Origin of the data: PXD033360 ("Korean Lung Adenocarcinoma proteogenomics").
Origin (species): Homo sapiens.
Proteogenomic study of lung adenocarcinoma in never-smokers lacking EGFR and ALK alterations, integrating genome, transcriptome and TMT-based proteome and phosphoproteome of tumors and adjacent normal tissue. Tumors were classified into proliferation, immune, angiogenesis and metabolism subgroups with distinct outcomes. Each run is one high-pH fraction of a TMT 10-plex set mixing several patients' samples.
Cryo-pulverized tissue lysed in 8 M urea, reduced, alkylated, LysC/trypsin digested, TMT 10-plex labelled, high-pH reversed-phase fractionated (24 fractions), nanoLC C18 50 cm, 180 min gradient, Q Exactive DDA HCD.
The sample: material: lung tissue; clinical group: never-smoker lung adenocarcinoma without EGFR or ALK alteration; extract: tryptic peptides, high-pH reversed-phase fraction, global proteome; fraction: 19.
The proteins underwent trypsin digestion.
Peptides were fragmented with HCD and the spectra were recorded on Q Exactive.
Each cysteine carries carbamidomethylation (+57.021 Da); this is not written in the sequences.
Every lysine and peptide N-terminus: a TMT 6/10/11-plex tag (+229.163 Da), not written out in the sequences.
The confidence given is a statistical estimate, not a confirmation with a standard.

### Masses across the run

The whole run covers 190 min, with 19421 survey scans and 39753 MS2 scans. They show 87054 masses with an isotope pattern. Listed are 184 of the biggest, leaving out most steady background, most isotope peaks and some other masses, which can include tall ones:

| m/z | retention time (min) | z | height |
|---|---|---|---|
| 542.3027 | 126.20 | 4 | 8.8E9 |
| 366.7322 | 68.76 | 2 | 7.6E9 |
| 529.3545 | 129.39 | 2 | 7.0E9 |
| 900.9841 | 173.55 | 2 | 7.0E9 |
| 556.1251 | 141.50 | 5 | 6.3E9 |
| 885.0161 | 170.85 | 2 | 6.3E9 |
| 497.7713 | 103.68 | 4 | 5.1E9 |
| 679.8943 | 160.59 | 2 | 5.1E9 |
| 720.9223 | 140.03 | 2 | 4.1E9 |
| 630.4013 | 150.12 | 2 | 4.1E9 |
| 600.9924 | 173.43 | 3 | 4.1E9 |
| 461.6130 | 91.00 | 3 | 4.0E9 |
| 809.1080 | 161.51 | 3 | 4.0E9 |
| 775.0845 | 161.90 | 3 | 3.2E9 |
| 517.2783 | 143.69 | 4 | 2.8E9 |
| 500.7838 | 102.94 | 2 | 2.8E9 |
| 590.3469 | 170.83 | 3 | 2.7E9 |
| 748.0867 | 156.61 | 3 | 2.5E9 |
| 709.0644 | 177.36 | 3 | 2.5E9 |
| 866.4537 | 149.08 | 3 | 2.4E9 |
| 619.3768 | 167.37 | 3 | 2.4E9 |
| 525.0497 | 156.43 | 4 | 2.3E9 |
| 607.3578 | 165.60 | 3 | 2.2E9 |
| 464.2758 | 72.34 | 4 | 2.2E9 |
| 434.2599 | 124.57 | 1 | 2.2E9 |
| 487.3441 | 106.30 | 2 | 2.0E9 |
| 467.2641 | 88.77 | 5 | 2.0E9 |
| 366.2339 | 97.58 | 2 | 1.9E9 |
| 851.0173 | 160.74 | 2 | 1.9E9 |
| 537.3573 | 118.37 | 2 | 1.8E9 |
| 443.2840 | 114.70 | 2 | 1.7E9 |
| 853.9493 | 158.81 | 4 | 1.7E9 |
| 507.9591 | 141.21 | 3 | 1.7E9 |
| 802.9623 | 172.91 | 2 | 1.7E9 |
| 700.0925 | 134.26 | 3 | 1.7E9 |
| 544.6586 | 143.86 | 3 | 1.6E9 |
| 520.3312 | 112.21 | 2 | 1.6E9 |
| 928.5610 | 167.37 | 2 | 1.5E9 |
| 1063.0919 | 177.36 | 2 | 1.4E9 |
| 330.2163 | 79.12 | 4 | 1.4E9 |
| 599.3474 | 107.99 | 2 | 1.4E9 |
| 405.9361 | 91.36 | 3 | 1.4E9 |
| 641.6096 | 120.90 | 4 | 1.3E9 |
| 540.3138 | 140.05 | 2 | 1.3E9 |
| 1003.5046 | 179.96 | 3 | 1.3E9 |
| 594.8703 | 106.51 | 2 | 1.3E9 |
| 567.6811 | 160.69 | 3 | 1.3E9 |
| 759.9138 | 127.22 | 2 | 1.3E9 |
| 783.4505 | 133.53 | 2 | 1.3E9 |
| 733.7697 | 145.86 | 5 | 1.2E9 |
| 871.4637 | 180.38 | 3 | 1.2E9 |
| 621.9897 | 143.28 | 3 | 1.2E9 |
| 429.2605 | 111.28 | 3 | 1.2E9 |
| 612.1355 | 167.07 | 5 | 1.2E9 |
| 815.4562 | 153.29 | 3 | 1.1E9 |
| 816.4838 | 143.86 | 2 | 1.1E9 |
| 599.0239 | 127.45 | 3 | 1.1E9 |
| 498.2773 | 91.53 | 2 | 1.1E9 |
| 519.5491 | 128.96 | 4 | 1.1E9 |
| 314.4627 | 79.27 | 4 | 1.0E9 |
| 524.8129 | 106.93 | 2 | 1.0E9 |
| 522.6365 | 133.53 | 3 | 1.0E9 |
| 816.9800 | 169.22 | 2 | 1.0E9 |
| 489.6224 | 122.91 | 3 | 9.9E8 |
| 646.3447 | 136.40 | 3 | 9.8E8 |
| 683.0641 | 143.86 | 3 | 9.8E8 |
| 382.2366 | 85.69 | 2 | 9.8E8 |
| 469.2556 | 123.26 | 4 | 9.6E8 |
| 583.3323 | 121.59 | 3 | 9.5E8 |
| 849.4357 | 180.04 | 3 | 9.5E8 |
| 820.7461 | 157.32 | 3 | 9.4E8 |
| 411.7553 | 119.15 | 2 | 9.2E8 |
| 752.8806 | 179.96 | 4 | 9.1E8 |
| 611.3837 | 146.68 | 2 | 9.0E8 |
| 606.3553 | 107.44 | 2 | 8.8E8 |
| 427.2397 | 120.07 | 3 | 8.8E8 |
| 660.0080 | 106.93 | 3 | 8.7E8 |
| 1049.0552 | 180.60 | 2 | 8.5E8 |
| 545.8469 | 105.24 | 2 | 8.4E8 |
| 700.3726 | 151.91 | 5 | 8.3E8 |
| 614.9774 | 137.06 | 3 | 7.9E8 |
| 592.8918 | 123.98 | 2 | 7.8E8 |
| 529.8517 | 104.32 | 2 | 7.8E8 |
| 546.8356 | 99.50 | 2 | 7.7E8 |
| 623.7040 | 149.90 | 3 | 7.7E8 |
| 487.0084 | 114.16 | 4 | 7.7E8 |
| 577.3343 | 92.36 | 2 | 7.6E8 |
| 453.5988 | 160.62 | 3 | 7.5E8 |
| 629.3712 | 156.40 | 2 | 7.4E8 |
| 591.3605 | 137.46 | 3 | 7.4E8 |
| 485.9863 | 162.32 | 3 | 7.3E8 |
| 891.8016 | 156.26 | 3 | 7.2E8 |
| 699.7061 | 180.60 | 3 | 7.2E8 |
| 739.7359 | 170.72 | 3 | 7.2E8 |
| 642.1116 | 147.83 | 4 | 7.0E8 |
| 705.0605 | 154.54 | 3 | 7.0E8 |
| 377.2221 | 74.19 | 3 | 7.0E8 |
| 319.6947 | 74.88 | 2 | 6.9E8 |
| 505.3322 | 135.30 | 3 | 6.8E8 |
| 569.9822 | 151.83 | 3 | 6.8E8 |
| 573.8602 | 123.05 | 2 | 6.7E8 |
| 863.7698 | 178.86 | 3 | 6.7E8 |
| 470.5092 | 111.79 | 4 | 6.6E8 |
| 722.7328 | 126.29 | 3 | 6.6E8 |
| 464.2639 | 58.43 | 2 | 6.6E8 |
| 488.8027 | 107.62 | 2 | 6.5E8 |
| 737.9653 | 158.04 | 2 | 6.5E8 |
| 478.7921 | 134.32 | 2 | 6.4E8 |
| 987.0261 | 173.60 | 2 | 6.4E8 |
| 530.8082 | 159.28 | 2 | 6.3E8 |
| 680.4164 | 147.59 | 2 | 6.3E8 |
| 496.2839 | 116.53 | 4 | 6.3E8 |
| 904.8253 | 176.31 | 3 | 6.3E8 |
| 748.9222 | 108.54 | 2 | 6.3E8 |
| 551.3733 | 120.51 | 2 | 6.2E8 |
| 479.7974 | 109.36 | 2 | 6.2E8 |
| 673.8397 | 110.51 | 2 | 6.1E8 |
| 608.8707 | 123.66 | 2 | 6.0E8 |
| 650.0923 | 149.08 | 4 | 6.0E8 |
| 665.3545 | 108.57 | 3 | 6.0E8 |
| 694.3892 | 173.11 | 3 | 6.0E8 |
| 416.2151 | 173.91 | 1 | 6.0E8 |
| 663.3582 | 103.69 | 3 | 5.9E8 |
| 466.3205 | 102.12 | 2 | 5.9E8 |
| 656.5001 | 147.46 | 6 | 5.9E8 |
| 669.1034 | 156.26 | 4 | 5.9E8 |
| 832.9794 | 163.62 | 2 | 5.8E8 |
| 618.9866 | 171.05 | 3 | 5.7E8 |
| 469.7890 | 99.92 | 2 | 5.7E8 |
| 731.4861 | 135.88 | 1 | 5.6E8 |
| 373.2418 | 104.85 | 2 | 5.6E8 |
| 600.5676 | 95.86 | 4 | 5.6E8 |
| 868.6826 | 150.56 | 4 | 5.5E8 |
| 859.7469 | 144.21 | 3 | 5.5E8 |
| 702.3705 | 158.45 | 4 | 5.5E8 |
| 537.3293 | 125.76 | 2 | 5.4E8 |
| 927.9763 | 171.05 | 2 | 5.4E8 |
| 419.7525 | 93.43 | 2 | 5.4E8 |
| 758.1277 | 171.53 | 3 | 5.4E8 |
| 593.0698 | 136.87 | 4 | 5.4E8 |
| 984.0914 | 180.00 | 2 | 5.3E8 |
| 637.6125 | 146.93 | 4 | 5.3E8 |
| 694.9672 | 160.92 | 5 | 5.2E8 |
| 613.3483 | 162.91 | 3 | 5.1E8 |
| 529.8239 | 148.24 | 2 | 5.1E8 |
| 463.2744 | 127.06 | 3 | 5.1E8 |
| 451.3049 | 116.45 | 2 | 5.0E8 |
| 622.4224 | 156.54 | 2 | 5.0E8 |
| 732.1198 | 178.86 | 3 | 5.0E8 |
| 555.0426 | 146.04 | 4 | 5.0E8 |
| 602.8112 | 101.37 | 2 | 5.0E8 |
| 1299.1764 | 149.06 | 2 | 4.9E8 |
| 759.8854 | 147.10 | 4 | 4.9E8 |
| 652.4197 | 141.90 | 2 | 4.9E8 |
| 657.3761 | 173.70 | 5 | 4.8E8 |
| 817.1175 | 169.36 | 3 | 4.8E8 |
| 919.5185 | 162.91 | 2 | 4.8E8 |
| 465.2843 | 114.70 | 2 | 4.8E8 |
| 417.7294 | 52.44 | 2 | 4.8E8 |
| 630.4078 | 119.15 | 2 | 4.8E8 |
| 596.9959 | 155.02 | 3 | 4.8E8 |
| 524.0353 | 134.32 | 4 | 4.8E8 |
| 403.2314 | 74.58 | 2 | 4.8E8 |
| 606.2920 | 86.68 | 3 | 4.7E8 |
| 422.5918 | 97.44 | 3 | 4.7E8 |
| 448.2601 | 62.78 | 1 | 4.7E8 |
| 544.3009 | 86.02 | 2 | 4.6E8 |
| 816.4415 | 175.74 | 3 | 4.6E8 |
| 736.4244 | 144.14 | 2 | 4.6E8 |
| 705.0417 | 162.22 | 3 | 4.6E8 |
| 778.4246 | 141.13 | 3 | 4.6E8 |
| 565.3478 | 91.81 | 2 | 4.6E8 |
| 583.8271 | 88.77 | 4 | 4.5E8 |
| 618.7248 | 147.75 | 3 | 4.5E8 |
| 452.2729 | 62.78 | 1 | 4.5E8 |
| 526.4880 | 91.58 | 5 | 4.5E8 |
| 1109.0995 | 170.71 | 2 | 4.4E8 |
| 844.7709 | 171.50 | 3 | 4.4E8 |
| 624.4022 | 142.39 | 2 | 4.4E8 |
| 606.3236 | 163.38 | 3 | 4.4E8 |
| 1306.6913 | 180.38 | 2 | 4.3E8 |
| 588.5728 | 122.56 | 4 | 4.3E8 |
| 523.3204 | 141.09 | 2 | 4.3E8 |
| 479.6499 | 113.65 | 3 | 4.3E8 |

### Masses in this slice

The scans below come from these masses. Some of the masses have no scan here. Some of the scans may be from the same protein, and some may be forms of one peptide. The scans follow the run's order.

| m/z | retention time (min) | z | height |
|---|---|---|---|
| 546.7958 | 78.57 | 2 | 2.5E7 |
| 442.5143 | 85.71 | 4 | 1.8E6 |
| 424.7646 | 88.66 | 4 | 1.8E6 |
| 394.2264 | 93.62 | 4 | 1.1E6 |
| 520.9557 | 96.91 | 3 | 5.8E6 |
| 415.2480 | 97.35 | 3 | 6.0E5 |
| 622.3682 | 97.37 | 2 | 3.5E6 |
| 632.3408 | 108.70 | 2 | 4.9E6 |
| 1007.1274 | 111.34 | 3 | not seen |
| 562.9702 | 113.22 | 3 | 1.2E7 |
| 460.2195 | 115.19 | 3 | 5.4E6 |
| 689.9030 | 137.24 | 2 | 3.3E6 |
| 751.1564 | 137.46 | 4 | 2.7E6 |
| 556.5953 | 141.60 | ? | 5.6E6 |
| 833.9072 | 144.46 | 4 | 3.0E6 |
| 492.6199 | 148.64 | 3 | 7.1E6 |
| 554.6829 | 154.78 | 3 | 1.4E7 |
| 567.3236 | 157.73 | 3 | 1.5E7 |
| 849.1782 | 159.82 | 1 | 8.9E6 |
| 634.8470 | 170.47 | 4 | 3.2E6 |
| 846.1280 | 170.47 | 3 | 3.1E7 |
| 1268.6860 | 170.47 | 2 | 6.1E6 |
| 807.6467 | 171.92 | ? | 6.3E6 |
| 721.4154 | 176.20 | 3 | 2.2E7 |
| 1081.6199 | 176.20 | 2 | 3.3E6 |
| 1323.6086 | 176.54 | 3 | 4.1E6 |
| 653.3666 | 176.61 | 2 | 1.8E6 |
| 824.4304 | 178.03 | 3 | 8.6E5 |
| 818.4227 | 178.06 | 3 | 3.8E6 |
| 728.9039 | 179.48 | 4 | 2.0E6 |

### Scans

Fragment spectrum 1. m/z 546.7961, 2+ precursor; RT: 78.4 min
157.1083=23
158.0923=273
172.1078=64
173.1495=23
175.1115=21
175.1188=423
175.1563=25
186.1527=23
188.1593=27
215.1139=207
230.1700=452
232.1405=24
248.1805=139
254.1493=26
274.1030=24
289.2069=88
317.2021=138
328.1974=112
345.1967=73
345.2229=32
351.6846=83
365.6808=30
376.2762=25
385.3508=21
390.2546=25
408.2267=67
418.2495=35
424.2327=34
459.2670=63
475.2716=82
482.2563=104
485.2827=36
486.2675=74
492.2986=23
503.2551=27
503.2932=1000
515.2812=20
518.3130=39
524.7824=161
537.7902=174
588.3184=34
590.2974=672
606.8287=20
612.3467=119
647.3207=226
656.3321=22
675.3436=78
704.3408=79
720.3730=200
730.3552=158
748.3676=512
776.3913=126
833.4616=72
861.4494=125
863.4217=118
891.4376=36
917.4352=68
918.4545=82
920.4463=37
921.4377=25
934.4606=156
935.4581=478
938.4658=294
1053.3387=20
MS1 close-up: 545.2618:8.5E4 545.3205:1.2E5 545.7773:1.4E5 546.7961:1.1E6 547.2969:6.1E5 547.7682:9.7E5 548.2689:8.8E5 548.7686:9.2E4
Annotation: y1-H2O+ = 157.1083, y1-NH3+ = 158.0923, y1+ = 175.1188, y2-NH3+ = 215.1139, whole tag = 230.1700, y2+ = 232.1405, int TGD = 274.1030, a1+ = 289.2069, b1+ = 317.2021, y3-NH3+ = 328.1974, y3+ = 345.2229, a2+ = 390.2546, b2+ = 418.2495, b3+ = 475.2716, y5-H2O+ = 485.2827, y5-NH3+ = 486.2675, y5+ = 503.2932, parent-H2O++ = 537.7902, b4+ = 590.2974, b5+ = 647.3207, y7+ = 675.3436, a6+ = 720.3730, b6-H2O+ = 730.3552, b6+ = 748.3676, y8+ = 776.3913, a7+ = 833.4616, b7+ = 861.4494
Sequences that fit:
1. STGDGTLGR 99%

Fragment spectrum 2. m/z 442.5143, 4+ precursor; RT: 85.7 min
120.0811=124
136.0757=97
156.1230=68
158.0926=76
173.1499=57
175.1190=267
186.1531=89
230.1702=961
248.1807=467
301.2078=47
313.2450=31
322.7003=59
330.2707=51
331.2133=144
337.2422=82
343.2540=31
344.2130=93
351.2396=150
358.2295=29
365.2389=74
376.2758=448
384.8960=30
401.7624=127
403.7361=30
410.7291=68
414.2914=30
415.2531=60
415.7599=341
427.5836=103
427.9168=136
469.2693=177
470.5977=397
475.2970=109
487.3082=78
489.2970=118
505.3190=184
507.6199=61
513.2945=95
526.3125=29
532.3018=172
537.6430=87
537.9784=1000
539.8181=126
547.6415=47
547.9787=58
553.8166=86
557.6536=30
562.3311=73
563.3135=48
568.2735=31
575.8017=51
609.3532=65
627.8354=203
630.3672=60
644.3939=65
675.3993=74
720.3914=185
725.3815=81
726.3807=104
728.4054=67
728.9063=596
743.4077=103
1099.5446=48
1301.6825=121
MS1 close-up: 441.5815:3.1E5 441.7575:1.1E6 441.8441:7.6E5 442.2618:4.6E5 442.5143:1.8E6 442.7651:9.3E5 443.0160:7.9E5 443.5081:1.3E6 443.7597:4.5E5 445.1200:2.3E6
Annotation: immonium F = 120.0811, whole tag = 230.1702, y3-NH3++ = 322.7003, y3++ = 331.2133, b1+ = 344.2130, b2++ = 351.2396, y1+ = 376.2758, b3++ = 415.7599, y5++ = 469.2693, y2-H2O+ = 487.3082, b4++ = 489.2970, y2+ = 505.3190, b5++ = 553.8166, y3-NH3+ = 644.3939
Sequences that fit:
1. NKEFEREK 99%

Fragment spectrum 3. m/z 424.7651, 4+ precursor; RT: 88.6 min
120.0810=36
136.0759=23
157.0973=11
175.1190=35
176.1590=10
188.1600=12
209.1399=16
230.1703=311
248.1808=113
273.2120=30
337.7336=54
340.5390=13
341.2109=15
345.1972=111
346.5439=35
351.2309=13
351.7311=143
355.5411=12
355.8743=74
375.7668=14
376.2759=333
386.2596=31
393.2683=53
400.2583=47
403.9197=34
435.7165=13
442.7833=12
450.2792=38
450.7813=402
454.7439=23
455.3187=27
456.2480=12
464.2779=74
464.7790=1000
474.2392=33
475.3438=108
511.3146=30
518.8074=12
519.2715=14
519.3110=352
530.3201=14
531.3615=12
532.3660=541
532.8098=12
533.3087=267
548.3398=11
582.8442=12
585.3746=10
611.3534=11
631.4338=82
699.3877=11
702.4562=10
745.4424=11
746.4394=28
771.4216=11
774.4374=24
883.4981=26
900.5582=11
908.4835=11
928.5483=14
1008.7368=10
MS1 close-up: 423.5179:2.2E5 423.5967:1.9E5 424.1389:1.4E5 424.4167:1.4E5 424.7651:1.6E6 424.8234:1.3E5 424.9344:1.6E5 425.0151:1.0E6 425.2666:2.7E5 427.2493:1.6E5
Annotation: int VG = 157.0973, whole tag = 230.1703, b1+ = 345.1972, b2++ = 351.7311, b5+++ = 355.8743, y1+ = 376.2759, b3++ = 400.2583, int KP = 455.3187, b4++ = 464.7790, y2+ = 475.3438, y3+ = 532.3660, b5++ = 533.3087, b6++ = 582.8442, b7++ = 611.3534, y4+ = 631.4338, b2+ = 702.4562, a4+ = 900.5582, b4+ = 928.5483
Sequences that fit:
1. DKPEHVGVK 99%

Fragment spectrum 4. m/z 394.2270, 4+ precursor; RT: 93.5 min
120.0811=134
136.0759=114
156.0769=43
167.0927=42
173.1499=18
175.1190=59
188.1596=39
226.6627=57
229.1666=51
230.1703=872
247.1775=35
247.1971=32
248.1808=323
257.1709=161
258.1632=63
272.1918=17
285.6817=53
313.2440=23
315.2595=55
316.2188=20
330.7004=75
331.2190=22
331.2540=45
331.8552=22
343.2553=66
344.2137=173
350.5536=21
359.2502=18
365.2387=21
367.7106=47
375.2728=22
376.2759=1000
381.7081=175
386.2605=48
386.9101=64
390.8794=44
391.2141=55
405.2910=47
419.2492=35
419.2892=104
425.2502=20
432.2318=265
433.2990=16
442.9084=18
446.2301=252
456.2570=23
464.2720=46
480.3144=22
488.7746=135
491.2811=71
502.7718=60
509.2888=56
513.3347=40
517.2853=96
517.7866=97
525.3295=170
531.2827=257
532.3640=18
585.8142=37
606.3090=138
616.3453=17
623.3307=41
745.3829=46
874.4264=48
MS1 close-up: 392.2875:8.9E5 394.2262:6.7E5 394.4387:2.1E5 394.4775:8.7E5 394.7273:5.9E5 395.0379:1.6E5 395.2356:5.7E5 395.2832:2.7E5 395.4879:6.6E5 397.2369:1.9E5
Annotation: immonium F = 120.0811, whole tag = 230.1703, y2++ = 257.1709, y3++ = 285.6817, a1+ = 316.2188, b1+ = 344.2137, y1-NH3+ = 359.2502, y1+ = 376.2759, b4++ = 381.7081, b5++ = 446.2301, int REIG = 456.2570, b2+ = 491.2811, b6++ = 502.7718, y2+ = 513.3347, b7++ = 531.2827, b3+ = 606.3090, b4-NH3+ = 745.3829, b5-NH3+ = 874.4264
Sequences that fit:
1. NFDREIGHK 99%

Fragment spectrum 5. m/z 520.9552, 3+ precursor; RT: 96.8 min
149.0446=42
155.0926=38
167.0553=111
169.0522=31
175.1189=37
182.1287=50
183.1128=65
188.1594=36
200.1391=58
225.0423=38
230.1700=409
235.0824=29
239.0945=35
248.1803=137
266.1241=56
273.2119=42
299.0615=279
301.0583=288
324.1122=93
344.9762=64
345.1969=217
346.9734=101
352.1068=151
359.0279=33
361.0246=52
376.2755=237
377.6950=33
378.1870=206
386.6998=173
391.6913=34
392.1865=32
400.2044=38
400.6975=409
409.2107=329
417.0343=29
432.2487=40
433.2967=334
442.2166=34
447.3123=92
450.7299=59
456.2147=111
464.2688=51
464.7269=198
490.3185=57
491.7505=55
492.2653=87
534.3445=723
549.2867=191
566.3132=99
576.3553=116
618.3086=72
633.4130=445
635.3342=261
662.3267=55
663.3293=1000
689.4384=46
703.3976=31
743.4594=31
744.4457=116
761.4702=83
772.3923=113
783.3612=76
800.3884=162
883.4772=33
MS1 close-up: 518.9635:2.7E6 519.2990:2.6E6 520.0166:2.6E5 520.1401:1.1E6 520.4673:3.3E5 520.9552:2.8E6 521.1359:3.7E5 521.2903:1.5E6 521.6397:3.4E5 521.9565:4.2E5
Annotation: whole tag = 230.1700, int HQ = 266.1241, b1+ = 345.1969, y1+ = 376.2755, b5-H2O++ = 391.6913, b5-NH3++ = 392.1865, b5++ = 400.6975, y2+ = 433.2967, b6-NH3++ = 456.2147, a2+ = 464.2688, b6++ = 464.7269, b2+ = 492.2653, y3+ = 534.3445, b3+ = 549.2867, y4+ = 633.4130, a4+ = 635.3342, b4+ = 663.3293, y5-H2O+ = 743.4594, y5-NH3+ = 744.4457, y5+ = 761.4702, a5+ = 772.3923, b5-NH3+ = 783.3612, b5+ = 800.3884
Sequences that fit:
1. DFGNHQVTGK 99%

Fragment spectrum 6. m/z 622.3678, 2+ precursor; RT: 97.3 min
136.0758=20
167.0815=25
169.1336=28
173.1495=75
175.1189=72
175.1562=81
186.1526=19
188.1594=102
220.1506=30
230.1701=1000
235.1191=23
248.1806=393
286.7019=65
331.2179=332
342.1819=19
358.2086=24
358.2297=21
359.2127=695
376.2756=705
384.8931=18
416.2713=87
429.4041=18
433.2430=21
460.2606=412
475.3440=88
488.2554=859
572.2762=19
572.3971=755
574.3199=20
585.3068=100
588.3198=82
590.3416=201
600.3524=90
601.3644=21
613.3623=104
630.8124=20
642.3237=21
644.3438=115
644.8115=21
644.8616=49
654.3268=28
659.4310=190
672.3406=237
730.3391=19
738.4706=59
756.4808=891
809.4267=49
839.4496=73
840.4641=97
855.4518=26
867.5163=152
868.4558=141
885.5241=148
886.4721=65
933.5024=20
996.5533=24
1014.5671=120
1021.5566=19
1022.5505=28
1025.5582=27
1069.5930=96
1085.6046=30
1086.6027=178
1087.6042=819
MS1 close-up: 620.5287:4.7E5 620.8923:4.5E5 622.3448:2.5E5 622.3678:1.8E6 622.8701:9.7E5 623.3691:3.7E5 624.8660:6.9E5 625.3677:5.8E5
Annotation: whole tag = 230.1701, a1+ = 331.2179, b1+ = 359.2127, y1+ = 376.2756, a2+ = 460.2606, y2+ = 475.3440, b2+ = 488.2554, y3+ = 572.3971, b3+ = 585.3068, parent-H2O++ = 613.3623, a4+ = 644.3438, b4-H2O+ = 654.3268, y4+ = 659.4310, b4+ = 672.3406, y5-H2O+ = 738.4706, y5+ = 756.4808, a6+ = 840.4641, y6-H2O+ = 867.5163, b6+ = 868.4558, y6+ = 885.5241
Sequences that fit:
1. EEPSPVK 99%

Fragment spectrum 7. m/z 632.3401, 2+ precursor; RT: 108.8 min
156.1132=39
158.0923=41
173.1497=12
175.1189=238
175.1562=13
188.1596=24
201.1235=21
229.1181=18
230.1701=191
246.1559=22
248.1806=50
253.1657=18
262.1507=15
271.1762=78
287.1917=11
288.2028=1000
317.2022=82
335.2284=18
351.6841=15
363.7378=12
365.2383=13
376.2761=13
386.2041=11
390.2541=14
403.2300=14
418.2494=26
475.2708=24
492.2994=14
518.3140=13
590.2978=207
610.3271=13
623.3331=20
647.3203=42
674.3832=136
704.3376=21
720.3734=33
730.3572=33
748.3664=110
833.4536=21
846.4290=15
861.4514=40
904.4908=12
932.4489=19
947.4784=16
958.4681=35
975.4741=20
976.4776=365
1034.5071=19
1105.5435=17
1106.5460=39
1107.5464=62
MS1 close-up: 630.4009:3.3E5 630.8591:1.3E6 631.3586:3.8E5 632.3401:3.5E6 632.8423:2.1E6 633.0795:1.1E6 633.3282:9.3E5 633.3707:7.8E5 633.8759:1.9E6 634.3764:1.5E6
Annotation: y1-NH3+ = 158.0923, y1+ = 175.1189, int LD-CO = 201.1235, int LD = 229.1181, whole tag = 230.1701, y2-NH3+ = 271.1762, y2+ = 288.2028, b1+ = 317.2022, y3-NH3+ = 386.2041, a2+ = 390.2541, y3+ = 403.2300, b2+ = 418.2494, b3+ = 475.2708, b4+ = 590.2978, parent-H2O++ = 623.3331, b5+ = 647.3203, y6+ = 674.3832, a6+ = 720.3734, b6-H2O+ = 730.3572, b6+ = 748.3664, a7+ = 833.4536, y8+ = 846.4290, b7+ = 861.4514, y9+ = 947.4784, b8-H2O+ = 958.4681, b8+ = 976.4776
Sequences that fit:
1. STGDGTLDIR 99%

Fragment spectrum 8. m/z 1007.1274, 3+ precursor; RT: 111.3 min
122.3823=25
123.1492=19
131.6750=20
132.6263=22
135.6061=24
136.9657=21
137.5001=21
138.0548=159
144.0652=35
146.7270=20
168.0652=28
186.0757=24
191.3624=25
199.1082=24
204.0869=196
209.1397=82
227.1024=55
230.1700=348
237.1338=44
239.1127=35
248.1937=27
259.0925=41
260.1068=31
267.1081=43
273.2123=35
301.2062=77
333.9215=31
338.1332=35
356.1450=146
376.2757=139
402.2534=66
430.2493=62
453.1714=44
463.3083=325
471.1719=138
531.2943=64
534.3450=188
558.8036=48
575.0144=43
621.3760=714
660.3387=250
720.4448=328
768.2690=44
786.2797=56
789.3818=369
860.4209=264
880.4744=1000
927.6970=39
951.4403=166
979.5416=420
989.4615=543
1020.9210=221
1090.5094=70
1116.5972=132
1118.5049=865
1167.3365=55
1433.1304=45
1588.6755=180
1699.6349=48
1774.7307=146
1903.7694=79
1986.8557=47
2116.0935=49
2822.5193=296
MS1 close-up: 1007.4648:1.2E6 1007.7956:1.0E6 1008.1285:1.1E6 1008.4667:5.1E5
Annotation: int EP-CO = 199.1082, int HV-CO = 209.1397, int EP = 227.1024, whole tag = 230.1700, int HV = 237.1338, int EH-CO = 239.1127, int EE = 259.0925, int VC = 260.1068, int EH = 267.1081, a1+ = 273.2123, b1+ = 301.2062, int EEP-H2O = 338.1332, int EEP = 356.1450, y1+ = 376.2757, a2+ = 402.2534, b2+ = 430.2493, int GEEH = 453.1714, y2+ = 463.3083, int PEED = 471.1719, b3+ = 531.2943, y3+ = 534.3450, y8++ = 558.8036, y4+ = 621.3760, b4+ = 660.3387, y5+ = 720.4448, b5+ = 789.3818, b6+ = 860.4209, y6+ = 880.4744, y15++ = 951.4403, y7+ = 979.5416, b7+ = 989.4615, b16++ = 1020.9210, a8+ = 1090.5094, y8+ = 1116.5972, b8+ = 1118.5049, b12+ = 1588.6755, b14+ = 1774.7307, b15+ = 1903.7694
Sequences that fit:
1. AETEEAEEPEEDGEEHVCVSASK 99%

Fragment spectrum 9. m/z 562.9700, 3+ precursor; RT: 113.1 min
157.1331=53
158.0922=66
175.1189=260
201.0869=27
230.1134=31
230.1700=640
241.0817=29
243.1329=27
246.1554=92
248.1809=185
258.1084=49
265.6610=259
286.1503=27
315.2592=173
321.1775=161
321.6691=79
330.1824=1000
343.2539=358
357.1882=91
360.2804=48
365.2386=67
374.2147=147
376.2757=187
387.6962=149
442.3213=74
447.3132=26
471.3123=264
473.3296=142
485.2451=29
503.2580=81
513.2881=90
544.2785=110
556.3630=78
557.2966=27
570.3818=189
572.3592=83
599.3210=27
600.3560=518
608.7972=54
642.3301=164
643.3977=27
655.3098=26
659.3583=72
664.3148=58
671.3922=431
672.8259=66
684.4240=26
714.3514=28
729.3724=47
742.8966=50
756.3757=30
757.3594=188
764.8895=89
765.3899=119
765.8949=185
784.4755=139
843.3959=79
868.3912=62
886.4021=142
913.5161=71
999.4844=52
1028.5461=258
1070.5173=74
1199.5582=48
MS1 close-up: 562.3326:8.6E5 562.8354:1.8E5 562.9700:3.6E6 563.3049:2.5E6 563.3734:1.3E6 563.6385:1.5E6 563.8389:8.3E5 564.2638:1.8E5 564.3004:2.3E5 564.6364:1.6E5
Annotation: y1-NH3+ = 158.0922, y1+ = 175.1189, int EA = 201.0869, int QE-CO = 230.1134, whole tag = 230.1700, int LE = 243.1329, y2+ = 246.1554, int QE = 258.1084, y4++ = 265.6610, int ER = 286.1503, a1+ = 315.2592, y5-H2O++ = 321.1775, y5-NH3++ = 321.6691, y5++ = 330.1824, b1+ = 343.2539, y3-NH3+ = 357.1882, y3+ = 374.2147, y6++ = 387.6962, b2+ = 471.3123, int ERQA = 485.2451, y4-NH3+ = 513.2881, y9++ = 544.2785, parent-NH3+++ = 557.2966, a3+ = 572.3592, b3+ = 600.3560, y10++ = 608.7972, y5-NH3+ = 642.3301, a4+ = 643.3977, y5+ = 659.3583, y11-NH3++ = 664.3148, b4+ = 671.3922, y11++ = 672.8259, y6-H2O+ = 756.3757, y6-NH3+ = 757.3594, b5+ = 784.4755, y7-NH3+ = 886.4021, b6+ = 913.5161, y8-NH3+ = 999.4844, b7+ = 1028.5461, y9-NH3+ = 1070.5173, y10-NH3+ = 1199.5582
Sequences that fit:
1. LQEALEDERQAR 99%

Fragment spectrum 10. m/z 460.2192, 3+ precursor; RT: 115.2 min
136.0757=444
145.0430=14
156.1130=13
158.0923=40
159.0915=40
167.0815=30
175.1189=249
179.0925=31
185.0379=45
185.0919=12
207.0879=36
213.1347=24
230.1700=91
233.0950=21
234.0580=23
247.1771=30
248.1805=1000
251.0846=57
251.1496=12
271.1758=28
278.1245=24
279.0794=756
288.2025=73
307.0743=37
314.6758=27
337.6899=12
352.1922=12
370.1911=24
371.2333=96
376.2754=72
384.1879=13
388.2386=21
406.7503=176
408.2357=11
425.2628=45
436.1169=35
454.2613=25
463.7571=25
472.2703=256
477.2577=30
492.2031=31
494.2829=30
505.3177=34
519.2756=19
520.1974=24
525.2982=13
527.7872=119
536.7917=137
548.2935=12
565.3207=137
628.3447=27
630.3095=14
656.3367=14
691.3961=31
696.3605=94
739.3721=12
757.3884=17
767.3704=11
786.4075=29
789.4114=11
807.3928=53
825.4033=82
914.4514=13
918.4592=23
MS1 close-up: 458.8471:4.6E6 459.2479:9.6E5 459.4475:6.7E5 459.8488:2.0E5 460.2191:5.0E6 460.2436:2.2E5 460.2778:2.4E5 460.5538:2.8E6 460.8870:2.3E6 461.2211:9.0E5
Annotation: none
Sequences that fit: no peptide assigned

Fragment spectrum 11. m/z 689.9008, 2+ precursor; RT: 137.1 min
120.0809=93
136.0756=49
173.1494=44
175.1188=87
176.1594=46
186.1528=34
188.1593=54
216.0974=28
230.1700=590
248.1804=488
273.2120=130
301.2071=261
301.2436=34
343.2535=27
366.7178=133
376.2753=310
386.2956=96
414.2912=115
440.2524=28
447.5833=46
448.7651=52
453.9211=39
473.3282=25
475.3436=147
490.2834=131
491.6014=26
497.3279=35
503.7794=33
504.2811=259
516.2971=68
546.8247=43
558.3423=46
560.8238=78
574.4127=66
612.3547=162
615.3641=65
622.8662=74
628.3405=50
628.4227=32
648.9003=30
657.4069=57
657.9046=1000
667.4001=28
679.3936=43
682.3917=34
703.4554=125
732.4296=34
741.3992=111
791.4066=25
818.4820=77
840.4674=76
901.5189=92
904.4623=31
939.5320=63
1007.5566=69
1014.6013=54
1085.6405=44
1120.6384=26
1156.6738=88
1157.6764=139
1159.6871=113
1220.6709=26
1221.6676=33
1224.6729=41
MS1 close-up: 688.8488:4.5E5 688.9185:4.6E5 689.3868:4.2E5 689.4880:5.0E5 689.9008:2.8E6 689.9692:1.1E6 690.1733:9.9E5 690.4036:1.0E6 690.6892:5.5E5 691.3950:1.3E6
Annotation: whole tag = 230.1700, a1+ = 273.2120, b1+ = 301.2071, y1+ = 376.2753, a2+ = 386.2956, b2+ = 414.2912, y2+ = 475.3436, b3-CH4SO+ = 497.3279, y3+ = 574.4127, b4-CH4SO+ = 612.3547, parent-CH4SO++ = 657.9046, y4+ = 703.4554, b5-CH4SO+ = 741.3992, y5+ = 818.4820, b6-CH4SO+ = 840.4674, y6-CH4SO+ = 901.5189, b6+ = 904.4623, b7-CH4SO+ = 939.5320, y7-CH4SO+ = 1014.6013
Sequences that fit:
1. ALM(+15.99)DEVVK 90%

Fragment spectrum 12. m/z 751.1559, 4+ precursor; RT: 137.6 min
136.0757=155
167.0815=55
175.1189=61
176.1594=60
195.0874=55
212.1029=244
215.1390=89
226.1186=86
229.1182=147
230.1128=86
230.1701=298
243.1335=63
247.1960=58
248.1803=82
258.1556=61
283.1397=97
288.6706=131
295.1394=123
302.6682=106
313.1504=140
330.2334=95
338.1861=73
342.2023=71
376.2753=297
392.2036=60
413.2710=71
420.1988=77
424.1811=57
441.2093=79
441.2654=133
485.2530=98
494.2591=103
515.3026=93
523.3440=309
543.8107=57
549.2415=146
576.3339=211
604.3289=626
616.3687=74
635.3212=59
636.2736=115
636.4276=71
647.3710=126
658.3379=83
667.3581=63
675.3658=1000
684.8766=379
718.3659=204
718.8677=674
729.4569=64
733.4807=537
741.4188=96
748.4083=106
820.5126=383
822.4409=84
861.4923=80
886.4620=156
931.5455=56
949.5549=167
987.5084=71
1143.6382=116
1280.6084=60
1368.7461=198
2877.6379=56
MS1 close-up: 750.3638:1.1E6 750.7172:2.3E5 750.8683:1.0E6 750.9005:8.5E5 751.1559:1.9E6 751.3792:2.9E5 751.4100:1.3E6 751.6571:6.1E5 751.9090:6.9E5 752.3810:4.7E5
Annotation: immonium Y = 136.0757, whole tag = 230.1701, int APN = 283.1397, int PNT-H2O = 295.1394, int PNT = 313.1504, int VEI = 342.2023, y1+ = 376.2753, int PQGH = 420.1988, int PNTQ = 441.2093, b2-CH4SO+ = 441.2654, y2+ = 523.3440, y7++ = 543.8107, int PQGHE = 549.2415, b3-CH4SO+ = 604.3289, int PQGHES = 636.2736, y3+ = 636.4276, b4-CH4SO+ = 675.3658, y10++ = 684.8766, y4+ = 733.4807, y11++ = 741.4188, y5+ = 820.5126, b6-CH4SO+ = 886.4620, y6-H2O+ = 931.5455, y6+ = 949.5549, b7-CH4SO+ = 987.5084, y8+ = 1143.6382, y10+ = 1368.7461
Sequences that fit:
1. M(+15.99)QYAPNTQVEILPQGHESPIFK 90%

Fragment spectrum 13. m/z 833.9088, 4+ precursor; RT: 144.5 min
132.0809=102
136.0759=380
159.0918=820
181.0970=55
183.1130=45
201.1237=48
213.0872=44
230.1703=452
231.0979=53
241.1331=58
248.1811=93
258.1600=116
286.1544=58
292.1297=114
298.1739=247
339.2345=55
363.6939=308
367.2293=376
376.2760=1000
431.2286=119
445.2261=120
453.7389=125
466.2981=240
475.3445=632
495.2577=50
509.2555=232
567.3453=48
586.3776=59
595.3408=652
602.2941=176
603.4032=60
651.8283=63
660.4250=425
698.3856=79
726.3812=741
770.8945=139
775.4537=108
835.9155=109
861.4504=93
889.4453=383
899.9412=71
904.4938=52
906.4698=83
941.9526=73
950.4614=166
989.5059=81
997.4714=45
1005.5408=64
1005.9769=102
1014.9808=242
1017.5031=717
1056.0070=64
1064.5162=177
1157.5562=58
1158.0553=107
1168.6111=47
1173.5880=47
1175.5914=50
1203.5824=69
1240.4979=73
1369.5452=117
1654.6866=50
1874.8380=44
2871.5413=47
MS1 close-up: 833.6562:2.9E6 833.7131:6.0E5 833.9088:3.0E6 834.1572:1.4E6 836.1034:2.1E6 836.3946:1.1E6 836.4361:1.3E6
Annotation: immonium Y = 136.0759, immonium W = 159.0918, int ET-H2O = 213.0872, whole tag = 230.1703, int ET = 231.0979, int WV-CO = 258.1600, int WV = 286.1544, int YQ = 292.1297, b3++ = 298.1739, a1+ = 339.2345, b4++ = 363.6939, b1+ = 367.2293, y1+ = 376.2760, b5++ = 445.2261, b2+ = 466.2981, y2+ = 475.3445, b6++ = 509.2555, a3+ = 567.3453, y3-NH3+ = 586.3776, b3+ = 595.3408, b7++ = 602.2941, y3+ = 603.4032, b8++ = 651.8283, y4+ = 660.4250, a4+ = 698.3856, b4+ = 726.3812, y11++ = 770.8945, y5+ = 775.4537, a5+ = 861.4504, b5+ = 889.4453, y13++ = 899.9412, y6+ = 904.4938, y14-NH3++ = 941.9526, y14++ = 950.4614, a6+ = 989.5059, y7+ = 1005.5408, y15-H2O++ = 1005.9769, y15++ = 1014.9808, b6+ = 1017.5031, y16-NH3++ = 1056.0070, y16++ = 1064.5162, y17++ = 1157.5562, y17++ isotope = 1158.0553, y8+ = 1168.6111, a7+ = 1175.5914, b7+ = 1203.5824
Sequences that fit:
1. HVEMYQWVETEESREYTEDGQVK at M+2 99%

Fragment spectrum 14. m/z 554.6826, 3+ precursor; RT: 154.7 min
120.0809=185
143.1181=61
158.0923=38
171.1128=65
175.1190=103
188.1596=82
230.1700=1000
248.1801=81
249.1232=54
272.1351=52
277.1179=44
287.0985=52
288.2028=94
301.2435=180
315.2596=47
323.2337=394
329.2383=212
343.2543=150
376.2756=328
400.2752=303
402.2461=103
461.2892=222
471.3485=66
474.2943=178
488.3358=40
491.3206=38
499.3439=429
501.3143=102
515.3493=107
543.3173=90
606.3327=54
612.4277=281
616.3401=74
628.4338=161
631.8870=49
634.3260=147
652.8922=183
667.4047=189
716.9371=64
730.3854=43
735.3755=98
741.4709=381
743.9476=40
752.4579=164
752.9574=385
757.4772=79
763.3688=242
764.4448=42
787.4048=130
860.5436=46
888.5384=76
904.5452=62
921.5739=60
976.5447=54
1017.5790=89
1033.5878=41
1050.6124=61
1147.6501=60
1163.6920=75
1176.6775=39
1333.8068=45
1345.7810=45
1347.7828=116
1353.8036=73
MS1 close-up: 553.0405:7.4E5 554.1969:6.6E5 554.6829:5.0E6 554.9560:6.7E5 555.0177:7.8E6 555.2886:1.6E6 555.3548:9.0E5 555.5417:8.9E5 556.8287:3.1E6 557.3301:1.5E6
Annotation: immonium F = 120.0809, int AV-CO = 143.1181, int AV = 171.1128, whole tag = 230.1700, int EF-CO = 249.1232, int EF = 277.1179, a1+ = 301.2435, y3++ = 323.2337, b1+ = 329.2383, y1+ = 376.2756, b2+ = 400.2752, y5++ = 461.2892, a3+ = 471.3485, b3+ = 499.3439, y2-NH3+ = 515.3493, b4+ = 612.4277, y3-NH3+ = 628.4338, y8++ = 631.8870, y9++ = 667.4047, b5+ = 741.4709, y4-NH3+ = 757.4772, a6+ = 860.5436, b6+ = 888.5384, y5-NH3+ = 904.5452, y5+ = 921.5739, b7+ = 1017.5790, y6-NH3+ = 1033.5878, y6+ = 1050.6124, y7+ = 1163.6920, y9+ = 1333.8068
Sequences that fit:
1. VAVLEFELRK 99%

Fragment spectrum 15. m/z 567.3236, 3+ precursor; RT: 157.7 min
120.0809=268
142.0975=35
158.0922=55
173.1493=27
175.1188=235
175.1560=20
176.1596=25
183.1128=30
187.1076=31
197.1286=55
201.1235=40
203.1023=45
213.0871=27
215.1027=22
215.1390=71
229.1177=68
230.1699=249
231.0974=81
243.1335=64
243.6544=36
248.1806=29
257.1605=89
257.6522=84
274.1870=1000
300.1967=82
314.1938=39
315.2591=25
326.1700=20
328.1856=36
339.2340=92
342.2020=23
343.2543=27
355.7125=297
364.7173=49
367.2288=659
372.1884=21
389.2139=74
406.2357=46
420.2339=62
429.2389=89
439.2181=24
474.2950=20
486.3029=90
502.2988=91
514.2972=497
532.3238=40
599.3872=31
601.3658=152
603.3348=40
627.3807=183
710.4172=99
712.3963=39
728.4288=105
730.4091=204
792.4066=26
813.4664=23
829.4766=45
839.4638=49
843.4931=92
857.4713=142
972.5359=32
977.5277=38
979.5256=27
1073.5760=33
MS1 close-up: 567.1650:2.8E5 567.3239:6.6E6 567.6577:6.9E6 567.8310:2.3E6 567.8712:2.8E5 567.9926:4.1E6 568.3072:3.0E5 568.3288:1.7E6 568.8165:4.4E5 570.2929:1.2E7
Annotation: immonium F = 120.0809, y1-NH3+ = 158.0922, y1+ = 175.1188, int DV-CO = 187.1076, int LT-H2O = 197.1286, int EV-CO = 201.1235, int TE-CO = 203.1023, int TE-H2O = 213.0871, int DV = 215.1027, int LT = 215.1390, int EV = 229.1177, whole tag = 230.1699, int TE = 231.0974, int EI = 243.1335, y2-NH3+ = 257.1605, b2++ = 257.6522, y2+ = 274.1870, b3++ = 314.1938, int VLD = 328.1856, a1+ = 339.2340, int IEV = 342.2020, b4-H2O++ = 355.7125, b4++ = 364.7173, b1+ = 367.2288, y3-NH3+ = 372.1884, y3+ = 389.2139, b5-H2O++ = 420.2339, b5++ = 429.2389, a2+ = 486.3029, y4+ = 502.2988, b2+ = 514.2972, a3+ = 599.3872, y5+ = 601.3658, b3+ = 627.3807, b4-H2O+ = 710.4172, y6-H2O+ = 712.3963, b4+ = 728.4288, y6+ = 730.4091, a5+ = 829.4766, b5-H2O+ = 839.4638, y7+ = 843.4931, b5+ = 857.4713, y8+ = 972.5359, y9+ = 1073.5760
Sequences that fit:
1. HFLTEIEVLDVR 99%

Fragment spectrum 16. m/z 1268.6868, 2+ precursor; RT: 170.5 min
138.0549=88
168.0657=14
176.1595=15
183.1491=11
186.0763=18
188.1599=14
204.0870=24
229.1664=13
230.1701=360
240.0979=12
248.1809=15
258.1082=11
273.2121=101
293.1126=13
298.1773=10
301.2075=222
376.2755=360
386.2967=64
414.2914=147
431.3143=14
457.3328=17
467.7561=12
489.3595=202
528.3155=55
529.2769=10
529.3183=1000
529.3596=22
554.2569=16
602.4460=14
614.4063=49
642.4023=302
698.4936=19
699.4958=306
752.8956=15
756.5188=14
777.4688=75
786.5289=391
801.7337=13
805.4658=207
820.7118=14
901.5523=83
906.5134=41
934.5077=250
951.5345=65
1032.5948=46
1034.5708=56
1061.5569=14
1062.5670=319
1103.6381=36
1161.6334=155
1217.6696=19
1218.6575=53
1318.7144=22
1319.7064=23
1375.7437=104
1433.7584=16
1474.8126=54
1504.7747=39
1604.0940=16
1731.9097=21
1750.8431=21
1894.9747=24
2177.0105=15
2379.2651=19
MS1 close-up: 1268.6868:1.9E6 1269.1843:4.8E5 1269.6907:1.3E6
Annotation: whole tag = 230.1701, int EQ-H2O = 240.0979, int EQ = 258.1082, a1+ = 273.2121, int YE = 293.1126, int SPL = 298.1773, b1+ = 301.2075, y1+ = 376.2755, a2+ = 386.2967, b2+ = 414.2914, y2+ = 489.3595, b3+ = 529.3183, y3+ = 602.4460, a4+ = 614.4063, b4+ = 642.4023, y4+ = 699.4958, a5+ = 777.4688, y5+ = 786.5289, b5+ = 805.4658, y6+ = 901.5523, a6+ = 906.5134, b6+ = 934.5077, y7+ = 1032.5948, a7+ = 1034.5708, b7+ = 1062.5670, y8+ = 1103.6381, b8+ = 1161.6334, y9+ = 1217.6696, b9+ = 1218.6575, y10+ = 1318.7144, b10+ = 1319.7064, y11+ = 1375.7437, b11+ = 1433.7584, y12+ = 1474.8126, b12+ = 1504.7747, y14+ = 1731.9097, b14+ = 1750.8431, y15+ = 1894.9747
Sequences that fit:
1. AIDIYEQVGTNAMDSPLLK 99%

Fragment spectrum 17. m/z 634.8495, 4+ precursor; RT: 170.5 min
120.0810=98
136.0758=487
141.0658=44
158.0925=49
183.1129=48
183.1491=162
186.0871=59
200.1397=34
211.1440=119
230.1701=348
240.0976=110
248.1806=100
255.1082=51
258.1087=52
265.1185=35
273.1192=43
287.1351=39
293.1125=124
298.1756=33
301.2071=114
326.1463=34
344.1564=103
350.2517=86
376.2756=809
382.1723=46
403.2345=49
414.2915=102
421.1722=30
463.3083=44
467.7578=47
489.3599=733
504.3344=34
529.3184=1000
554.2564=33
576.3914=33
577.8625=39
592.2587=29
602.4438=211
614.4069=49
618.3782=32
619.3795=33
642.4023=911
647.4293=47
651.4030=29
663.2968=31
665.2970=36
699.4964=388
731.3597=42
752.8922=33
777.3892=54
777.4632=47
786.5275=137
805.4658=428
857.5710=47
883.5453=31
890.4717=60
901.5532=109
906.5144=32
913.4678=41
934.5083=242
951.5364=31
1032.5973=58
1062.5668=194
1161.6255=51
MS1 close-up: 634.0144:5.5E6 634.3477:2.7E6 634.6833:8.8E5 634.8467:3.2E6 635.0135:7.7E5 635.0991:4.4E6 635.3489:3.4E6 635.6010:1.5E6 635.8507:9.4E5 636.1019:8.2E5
The same neutral mass as scan 16, in a different charge state and at about the same time. The peaks in common include scan 16's b8+, y1+, y2+, y3+, y4+, y5+, y6+ and y7+.
Annotation: immonium Y = 136.0758, int NA-CO = 158.0925, int PL-CO = 183.1491, int NA = 186.0871, int PL = 211.1440, whole tag = 230.1701, int EQ-H2O = 240.0976, int GTN-H2O = 255.1082, int EQ = 258.1087, int YE-CO = 265.1185, int GTN = 273.1192, int TNA = 287.1351, int YE = 293.1125, int SPL = 298.1756, b1+ = 301.2071, int GTNA = 344.1564, y4++ = 350.2517, y1+ = 376.2756, b2+ = 414.2915, int YEQ = 421.1722, y2+ = 489.3599, b3+ = 529.3184, y3+ = 602.4438, a4+ = 614.4069, b4+ = 642.4023, y4+ = 699.4964, y5+ = 786.5275, b5+ = 805.4658, y6-H2O+ = 883.5453, y6+ = 901.5532, a6+ = 906.5144, b6+ = 934.5083, y7+ = 1032.5973, b7+ = 1062.5668, b8+ = 1161.6255
Sequences that fit:
1. AIDIYEQVGTNAMDSPLLK 99%

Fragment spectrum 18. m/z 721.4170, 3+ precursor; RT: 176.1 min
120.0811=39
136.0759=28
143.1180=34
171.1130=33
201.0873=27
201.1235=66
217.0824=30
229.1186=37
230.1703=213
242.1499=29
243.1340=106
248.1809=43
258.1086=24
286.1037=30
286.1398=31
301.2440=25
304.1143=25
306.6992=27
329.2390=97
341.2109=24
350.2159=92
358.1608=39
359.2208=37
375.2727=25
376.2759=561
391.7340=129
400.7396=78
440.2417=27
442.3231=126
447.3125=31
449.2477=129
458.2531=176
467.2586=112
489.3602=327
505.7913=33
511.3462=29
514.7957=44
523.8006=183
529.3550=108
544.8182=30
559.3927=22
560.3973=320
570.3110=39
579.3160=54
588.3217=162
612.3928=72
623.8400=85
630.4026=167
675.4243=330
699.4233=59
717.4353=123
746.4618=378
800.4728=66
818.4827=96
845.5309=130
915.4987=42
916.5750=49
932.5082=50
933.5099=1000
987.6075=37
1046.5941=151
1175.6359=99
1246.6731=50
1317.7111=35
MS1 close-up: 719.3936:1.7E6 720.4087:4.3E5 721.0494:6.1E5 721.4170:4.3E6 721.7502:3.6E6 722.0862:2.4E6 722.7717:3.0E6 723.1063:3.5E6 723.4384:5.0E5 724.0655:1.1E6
Annotation: int AV-CO = 143.1180, int AV = 171.1130, int EA = 201.0873, int LS = 201.1235, int TD = 217.0824, int DL = 229.1186, whole tag = 230.1703, int AAV = 242.1499, int LE = 243.1340, int ADA = 258.1086, int STD-H2O = 286.1037, int VAD = 286.1398, a1+ = 301.2440, int STD = 304.1143, b1+ = 329.2390, int DLE = 358.1608, y1+ = 376.2759, b2+ = 442.3231, y2+ = 489.3602, b3-H2O+ = 511.3462, b3+ = 529.3550, y3+ = 560.3973, b4-H2O+ = 612.3928, b4+ = 630.4026, y4+ = 675.4243, b5-H2O+ = 699.4233, b5+ = 717.4353, y5+ = 746.4618, b6-H2O+ = 800.4728, b6+ = 818.4827, y6+ = 845.5309, b7-H2O+ = 915.4987, y7+ = 916.5750, b7+ = 933.5099, y8+ = 987.6075, b8+ = 1046.5941, b9+ = 1175.6359, b10+ = 1246.6731, b11+ = 1317.7111
Sequences that fit:
1. VLSTSTDLEAAVADALK 99%

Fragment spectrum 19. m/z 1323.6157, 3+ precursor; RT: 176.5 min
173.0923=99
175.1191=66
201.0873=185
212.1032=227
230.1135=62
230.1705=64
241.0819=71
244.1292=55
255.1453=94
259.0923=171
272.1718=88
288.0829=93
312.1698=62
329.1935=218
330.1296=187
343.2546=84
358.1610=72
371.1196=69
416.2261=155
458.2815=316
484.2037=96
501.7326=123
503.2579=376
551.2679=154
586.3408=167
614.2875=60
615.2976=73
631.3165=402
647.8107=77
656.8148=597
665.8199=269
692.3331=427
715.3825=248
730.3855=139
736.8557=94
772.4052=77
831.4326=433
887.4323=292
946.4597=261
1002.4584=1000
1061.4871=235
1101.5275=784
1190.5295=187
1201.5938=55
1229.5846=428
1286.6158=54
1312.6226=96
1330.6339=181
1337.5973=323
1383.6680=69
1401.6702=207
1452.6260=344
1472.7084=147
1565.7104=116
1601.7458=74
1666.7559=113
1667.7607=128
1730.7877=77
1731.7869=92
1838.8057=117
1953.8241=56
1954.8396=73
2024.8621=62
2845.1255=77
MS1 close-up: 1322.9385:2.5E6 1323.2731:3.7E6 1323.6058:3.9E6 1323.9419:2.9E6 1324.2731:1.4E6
Annotation: int TA = 173.0923, y1+ = 175.1191, int AE = 201.0873, int QT-H2O = 212.1032, int QT = 230.1135, whole tag = 230.1705, int EE-H2O = 241.0819, int TAA = 244.1292, y2-NH3+ = 255.1453, int EE = 259.0923, y2+ = 272.1718, int GDD = 288.0829, y3-NH3+ = 312.1698, y3+ = 329.1935, int DDV = 330.1296, b1+ = 343.2546, int EEV = 358.1610, y4+ = 416.2261, b2+ = 458.2815, y5+ = 503.2579, b3+ = 586.3408, y6-NH3+ = 614.2875, y6+ = 631.3165, b4+ = 715.3825, y7+ = 730.3855, b5+ = 772.4052, y8+ = 831.4326, b6+ = 887.4323, y9+ = 946.4597, b7+ = 1002.4584, y10+ = 1061.4871, b8+ = 1101.5275, y11+ = 1190.5295, a9+ = 1201.5938, b9+ = 1229.5846, b10-H2O+ = 1312.6226, b10+ = 1330.6339, y12+ = 1337.5973, b11-H2O+ = 1383.6680, b11+ = 1401.6702, y13+ = 1452.6260, b12+ = 1472.7084, y14+ = 1565.7104, b13+ = 1601.7458, y15+ = 1666.7559, y15+ isotope = 1667.7607, b14+ = 1730.7877, b14+ isotope = 1731.7869, y17+ = 1838.8057, y18+ = 1953.8241, y18+ isotope = 1954.8396, y19+ = 2024.8621
Sequences that fit:
1. LDQEGDDVQTAAEEVLADGDTLDFEDDTVQSSGPR at M+2 90%

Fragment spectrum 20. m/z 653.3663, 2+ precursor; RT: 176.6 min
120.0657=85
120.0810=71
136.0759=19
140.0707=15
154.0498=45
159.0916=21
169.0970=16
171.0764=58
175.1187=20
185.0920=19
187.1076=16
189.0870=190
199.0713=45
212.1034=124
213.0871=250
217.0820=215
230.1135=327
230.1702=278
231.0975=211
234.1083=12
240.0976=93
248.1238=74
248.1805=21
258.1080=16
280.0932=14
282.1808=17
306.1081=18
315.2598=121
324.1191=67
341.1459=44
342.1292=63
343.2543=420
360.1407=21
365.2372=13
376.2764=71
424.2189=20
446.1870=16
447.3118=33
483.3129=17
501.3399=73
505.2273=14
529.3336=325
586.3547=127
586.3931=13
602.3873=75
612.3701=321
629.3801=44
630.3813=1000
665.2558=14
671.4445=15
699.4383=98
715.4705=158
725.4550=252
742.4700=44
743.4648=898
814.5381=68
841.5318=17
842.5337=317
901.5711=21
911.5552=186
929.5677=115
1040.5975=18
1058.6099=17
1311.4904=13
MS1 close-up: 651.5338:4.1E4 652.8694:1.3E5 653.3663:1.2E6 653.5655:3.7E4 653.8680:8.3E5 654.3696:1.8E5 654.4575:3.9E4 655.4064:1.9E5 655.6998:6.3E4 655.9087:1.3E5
Annotation: y1+ = 120.0657, immonium W = 159.0916, int VS-H2O = 169.0970, int VS = 187.1076, int SE-CO = 189.0870, int SE-H2O = 199.0713, int SE = 217.0820, y2-H2O+ = 230.1135, whole tag = 230.1702, y2-NH3+ = 231.0975, int EQ-H2O = 240.0976, y2+ = 248.1238, int EQ = 258.1080, a1+ = 315.2598, b1+ = 343.2543, y3-NH3+ = 360.1407, y4-H2O+ = 446.1870, a2+ = 501.3399, b2+ = 529.3336, a3+ = 602.3873, b3-H2O+ = 612.3701, b3+ = 630.3813, a4+ = 715.4705, b4-H2O+ = 725.4550, b4+ = 743.4648, a5+ = 814.5381, b5+ = 842.5337, a6+ = 901.5711, b6-H2O+ = 911.5552, b6+ = 929.5677, b7-H2O+ = 1040.5975, b7+ = 1058.6099
Sequences that fit:
1. LWTLVSEQT 99%

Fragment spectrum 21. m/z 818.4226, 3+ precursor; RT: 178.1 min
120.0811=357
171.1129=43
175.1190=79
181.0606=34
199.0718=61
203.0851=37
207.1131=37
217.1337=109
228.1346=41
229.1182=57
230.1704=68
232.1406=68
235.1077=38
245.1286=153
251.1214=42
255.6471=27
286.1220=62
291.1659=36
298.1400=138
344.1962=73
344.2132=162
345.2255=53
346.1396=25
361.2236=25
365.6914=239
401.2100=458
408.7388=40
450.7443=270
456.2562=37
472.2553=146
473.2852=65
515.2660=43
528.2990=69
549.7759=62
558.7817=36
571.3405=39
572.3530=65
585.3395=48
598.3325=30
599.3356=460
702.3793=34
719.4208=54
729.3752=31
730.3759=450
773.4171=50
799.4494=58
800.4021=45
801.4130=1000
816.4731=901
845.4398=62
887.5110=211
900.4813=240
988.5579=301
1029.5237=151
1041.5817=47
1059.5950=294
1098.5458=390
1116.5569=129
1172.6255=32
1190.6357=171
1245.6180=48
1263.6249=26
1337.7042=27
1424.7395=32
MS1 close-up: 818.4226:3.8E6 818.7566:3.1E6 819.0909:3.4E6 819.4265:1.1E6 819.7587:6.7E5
Annotation: immonium F = 120.0811, int AV = 171.1129, y1+ = 175.1190, int AM = 203.0851, int SF-CO = 207.1131, int PF-CO = 217.1337, int VQ = 228.1346, int VE = 229.1182, whole tag = 230.1704, y2+ = 232.1406, int SF = 235.1077, int PF = 245.1286, int PFV = 344.1962, b1+ = 344.2132, y3+ = 345.2255, y7++ = 408.7388, y4-NH3+ = 456.2562, int PFVQ = 472.2553, y4+ = 473.2852, b3+ = 528.2990, a4+ = 571.3405, y5+ = 572.3530, int PFVQI = 585.3395, b4+ = 599.3356, a5+ = 702.3793, y6+ = 719.4208, b5+ = 730.3759, a6+ = 773.4171, y7-NH3+ = 799.4494, b6+ = 801.4130, y7+ = 816.4731, y8+ = 887.5110, b7+ = 900.4813, y9+ = 988.5579, b8+ = 1029.5237, y10-H2O+ = 1041.5817, y10+ = 1059.5950, b9-H2O+ = 1098.5458, b9+ = 1116.5569, y11-H2O+ = 1172.6255, y11+ = 1190.6357, b10-H2O+ = 1245.6180, b10+ = 1263.6249, y12+ = 1337.7042, y13+ = 1424.7395
Sequences that fit:
1. NPSAMAVESFMATAPFVQIGR 99%

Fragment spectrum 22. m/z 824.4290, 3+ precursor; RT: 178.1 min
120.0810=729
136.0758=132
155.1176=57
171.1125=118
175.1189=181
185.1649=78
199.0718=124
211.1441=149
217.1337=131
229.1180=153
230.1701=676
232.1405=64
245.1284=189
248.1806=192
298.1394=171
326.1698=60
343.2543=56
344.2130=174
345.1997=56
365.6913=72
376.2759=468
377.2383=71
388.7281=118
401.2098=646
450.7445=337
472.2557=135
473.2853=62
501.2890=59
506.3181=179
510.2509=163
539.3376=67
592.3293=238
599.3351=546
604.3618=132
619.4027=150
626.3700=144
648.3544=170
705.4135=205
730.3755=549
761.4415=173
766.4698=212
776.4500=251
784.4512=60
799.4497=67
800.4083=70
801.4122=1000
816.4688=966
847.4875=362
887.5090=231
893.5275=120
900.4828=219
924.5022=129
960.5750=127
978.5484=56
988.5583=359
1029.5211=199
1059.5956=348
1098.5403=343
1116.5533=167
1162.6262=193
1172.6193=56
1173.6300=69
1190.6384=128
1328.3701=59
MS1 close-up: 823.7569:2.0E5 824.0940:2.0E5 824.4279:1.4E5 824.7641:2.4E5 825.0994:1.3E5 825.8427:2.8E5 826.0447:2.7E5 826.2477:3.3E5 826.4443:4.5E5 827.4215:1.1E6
Annotation: immonium F = 120.0810, int AV = 171.1125, y1+ = 175.1189, int PF-CO = 217.1337, int VE = 229.1180, whole tag = 230.1701, y2+ = 232.1405, int PF = 245.1284, b1+ = 344.2130, int PFVQ = 472.2557, y4+ = 473.2853, b4+ = 599.3351, b5+ = 730.3755, y7-NH3+ = 799.4497, b6+ = 801.4122, y7+ = 816.4688, y8+ = 887.5090, b7+ = 900.4828, y9+ = 988.5583, b8+ = 1029.5211, y10+ = 1059.5956, b9-H2O+ = 1098.5403, b9+ = 1116.5533
Sequences that fit:
1. NPSAMAVESFM(+15.99)ATAPFVQIGR at M+2 90%

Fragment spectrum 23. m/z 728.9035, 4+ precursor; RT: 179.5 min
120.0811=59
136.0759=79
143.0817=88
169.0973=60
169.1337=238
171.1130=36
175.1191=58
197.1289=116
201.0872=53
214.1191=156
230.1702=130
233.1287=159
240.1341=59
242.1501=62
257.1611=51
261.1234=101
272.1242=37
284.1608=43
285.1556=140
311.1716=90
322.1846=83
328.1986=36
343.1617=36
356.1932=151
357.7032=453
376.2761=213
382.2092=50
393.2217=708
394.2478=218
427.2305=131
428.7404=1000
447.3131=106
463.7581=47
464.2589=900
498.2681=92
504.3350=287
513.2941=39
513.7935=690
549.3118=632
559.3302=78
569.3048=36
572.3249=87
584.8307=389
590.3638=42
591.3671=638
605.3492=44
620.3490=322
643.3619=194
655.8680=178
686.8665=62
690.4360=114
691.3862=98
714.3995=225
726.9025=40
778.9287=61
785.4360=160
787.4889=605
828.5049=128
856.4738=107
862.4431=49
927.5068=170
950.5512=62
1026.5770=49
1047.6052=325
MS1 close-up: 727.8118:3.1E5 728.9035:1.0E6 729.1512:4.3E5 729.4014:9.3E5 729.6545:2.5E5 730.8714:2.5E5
Annotation: immonium Y = 136.0759, int AAA = 214.1191, whole tag = 230.1702, int AAV = 242.1501, int AAE = 272.1242, int PVS = 284.1608, int AAAA = 285.1556, int AAAE = 343.1617, y1+ = 376.2761, y6++ = 394.2478, y2+ = 447.3131, y3+ = 504.3350, b4+ = 572.3249, y4+ = 591.3671, b5+ = 643.3619, y12-NH3++ = 686.8665, y5+ = 690.4360, b6+ = 714.3995, b7+ = 785.4360, y6+ = 787.4889, b8+ = 856.4738, b9+ = 927.5068, y7+ = 950.5512, b10+ = 1026.5770, y8+ = 1047.6052
Sequences that fit:
1. EAAAAAAAAVAAAAAAAAAAEPYPVSGAK 99%

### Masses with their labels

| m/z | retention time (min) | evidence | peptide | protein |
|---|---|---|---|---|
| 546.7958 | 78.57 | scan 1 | STGDGTLGR | LRRFIP1 |
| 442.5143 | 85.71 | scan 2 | NKEFEREK | LRRFIP1 |
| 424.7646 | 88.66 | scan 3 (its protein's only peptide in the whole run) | DKPEHVGVK | ISCA1 (rests on one peptide) |
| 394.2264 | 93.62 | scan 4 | NFDREIGHK | TMEM43 |
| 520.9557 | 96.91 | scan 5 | DFGNHQVTGK | RELCH |
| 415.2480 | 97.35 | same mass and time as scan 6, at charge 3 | EEPSPVK | MAP1B |
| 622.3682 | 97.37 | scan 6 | EEPSPVK | MAP1B |
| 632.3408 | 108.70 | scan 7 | STGDGTLDIR | a variant or close relative of LRRFIP1 |
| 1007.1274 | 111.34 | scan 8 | AETEEAEEPEEDGEEHVCVSASK | MAP1B |
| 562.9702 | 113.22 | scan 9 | LQEALEDERQAR | SWAP70 |
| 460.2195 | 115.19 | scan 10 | unassigned | - |
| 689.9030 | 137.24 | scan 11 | ALM(+15.99)DEVVK | PGK1 |
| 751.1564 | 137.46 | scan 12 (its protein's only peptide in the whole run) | M(+15.99)QYAPNTQVEILPQGHESPIFK | CAPG (rests on one peptide) |
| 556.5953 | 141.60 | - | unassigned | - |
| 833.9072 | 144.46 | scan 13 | HVEMYQWVETEESREYTEDGQVK at M+2 | TMEM43 |
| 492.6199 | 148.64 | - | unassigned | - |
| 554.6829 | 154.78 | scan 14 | VAVLEFELRK | RELCH |
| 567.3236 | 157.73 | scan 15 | HFLTEIEVLDVR | FLII |
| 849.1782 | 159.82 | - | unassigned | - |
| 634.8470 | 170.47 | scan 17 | AIDIYEQVGTNAMDSPLLK | NAPA |
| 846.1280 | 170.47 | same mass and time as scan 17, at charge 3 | AIDIYEQVGTNAMDSPLLK | NAPA |
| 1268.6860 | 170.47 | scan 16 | AIDIYEQVGTNAMDSPLLK | NAPA |
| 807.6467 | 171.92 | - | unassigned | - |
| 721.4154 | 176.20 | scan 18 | VLSTSTDLEAAVADALK | CLASP1 |
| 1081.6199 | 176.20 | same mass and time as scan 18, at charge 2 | VLSTSTDLEAAVADALK | CLASP1 |
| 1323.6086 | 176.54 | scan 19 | LDQEGDDVQTAAEEVLADGDTLDFEDDTVQSSGPR at M+2 | LRRFIP1 |
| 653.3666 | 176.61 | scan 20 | LWTLVSEQT | RPL27A |
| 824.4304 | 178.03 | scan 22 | NPSAMAVESFM(+15.99)ATAPFVQIGR at M+2 | TMEM43 |
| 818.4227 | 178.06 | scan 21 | NPSAMAVESFMATAPFVQIGR | TMEM43 |
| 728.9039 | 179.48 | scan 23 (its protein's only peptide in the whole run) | EAAAAAAAAVAAAAAAAAAAEPYPVSGAK | ALKBH5 (rests on one peptide) |

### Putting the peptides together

- Scans 1, 2, 7 and 19: 4 peptides of Leucine-rich repeat flightless-interacting protein 1 (LRRFIP1, Q32MZ4) or of its close relatives.
- Scans 4, 13, 21 and 22: 3 peptides of Transmembrane protein 43 (TMEM43, Q9BTV4). These scans cover residues 118-140 and 160-189 of its 400 residues.
- Scans 5 and 14: 2 peptides of RAB11-binding protein RELCH (RELCH, Q9P260). These scans cover residues 204-213 and 310-319 of its 1216 residues.
- Scans 6 and 8: 2 peptides of Microtubule-associated protein 1B (MAP1B, P46821). These scans cover residues 611-617 and 946-968 of its 2468 residues.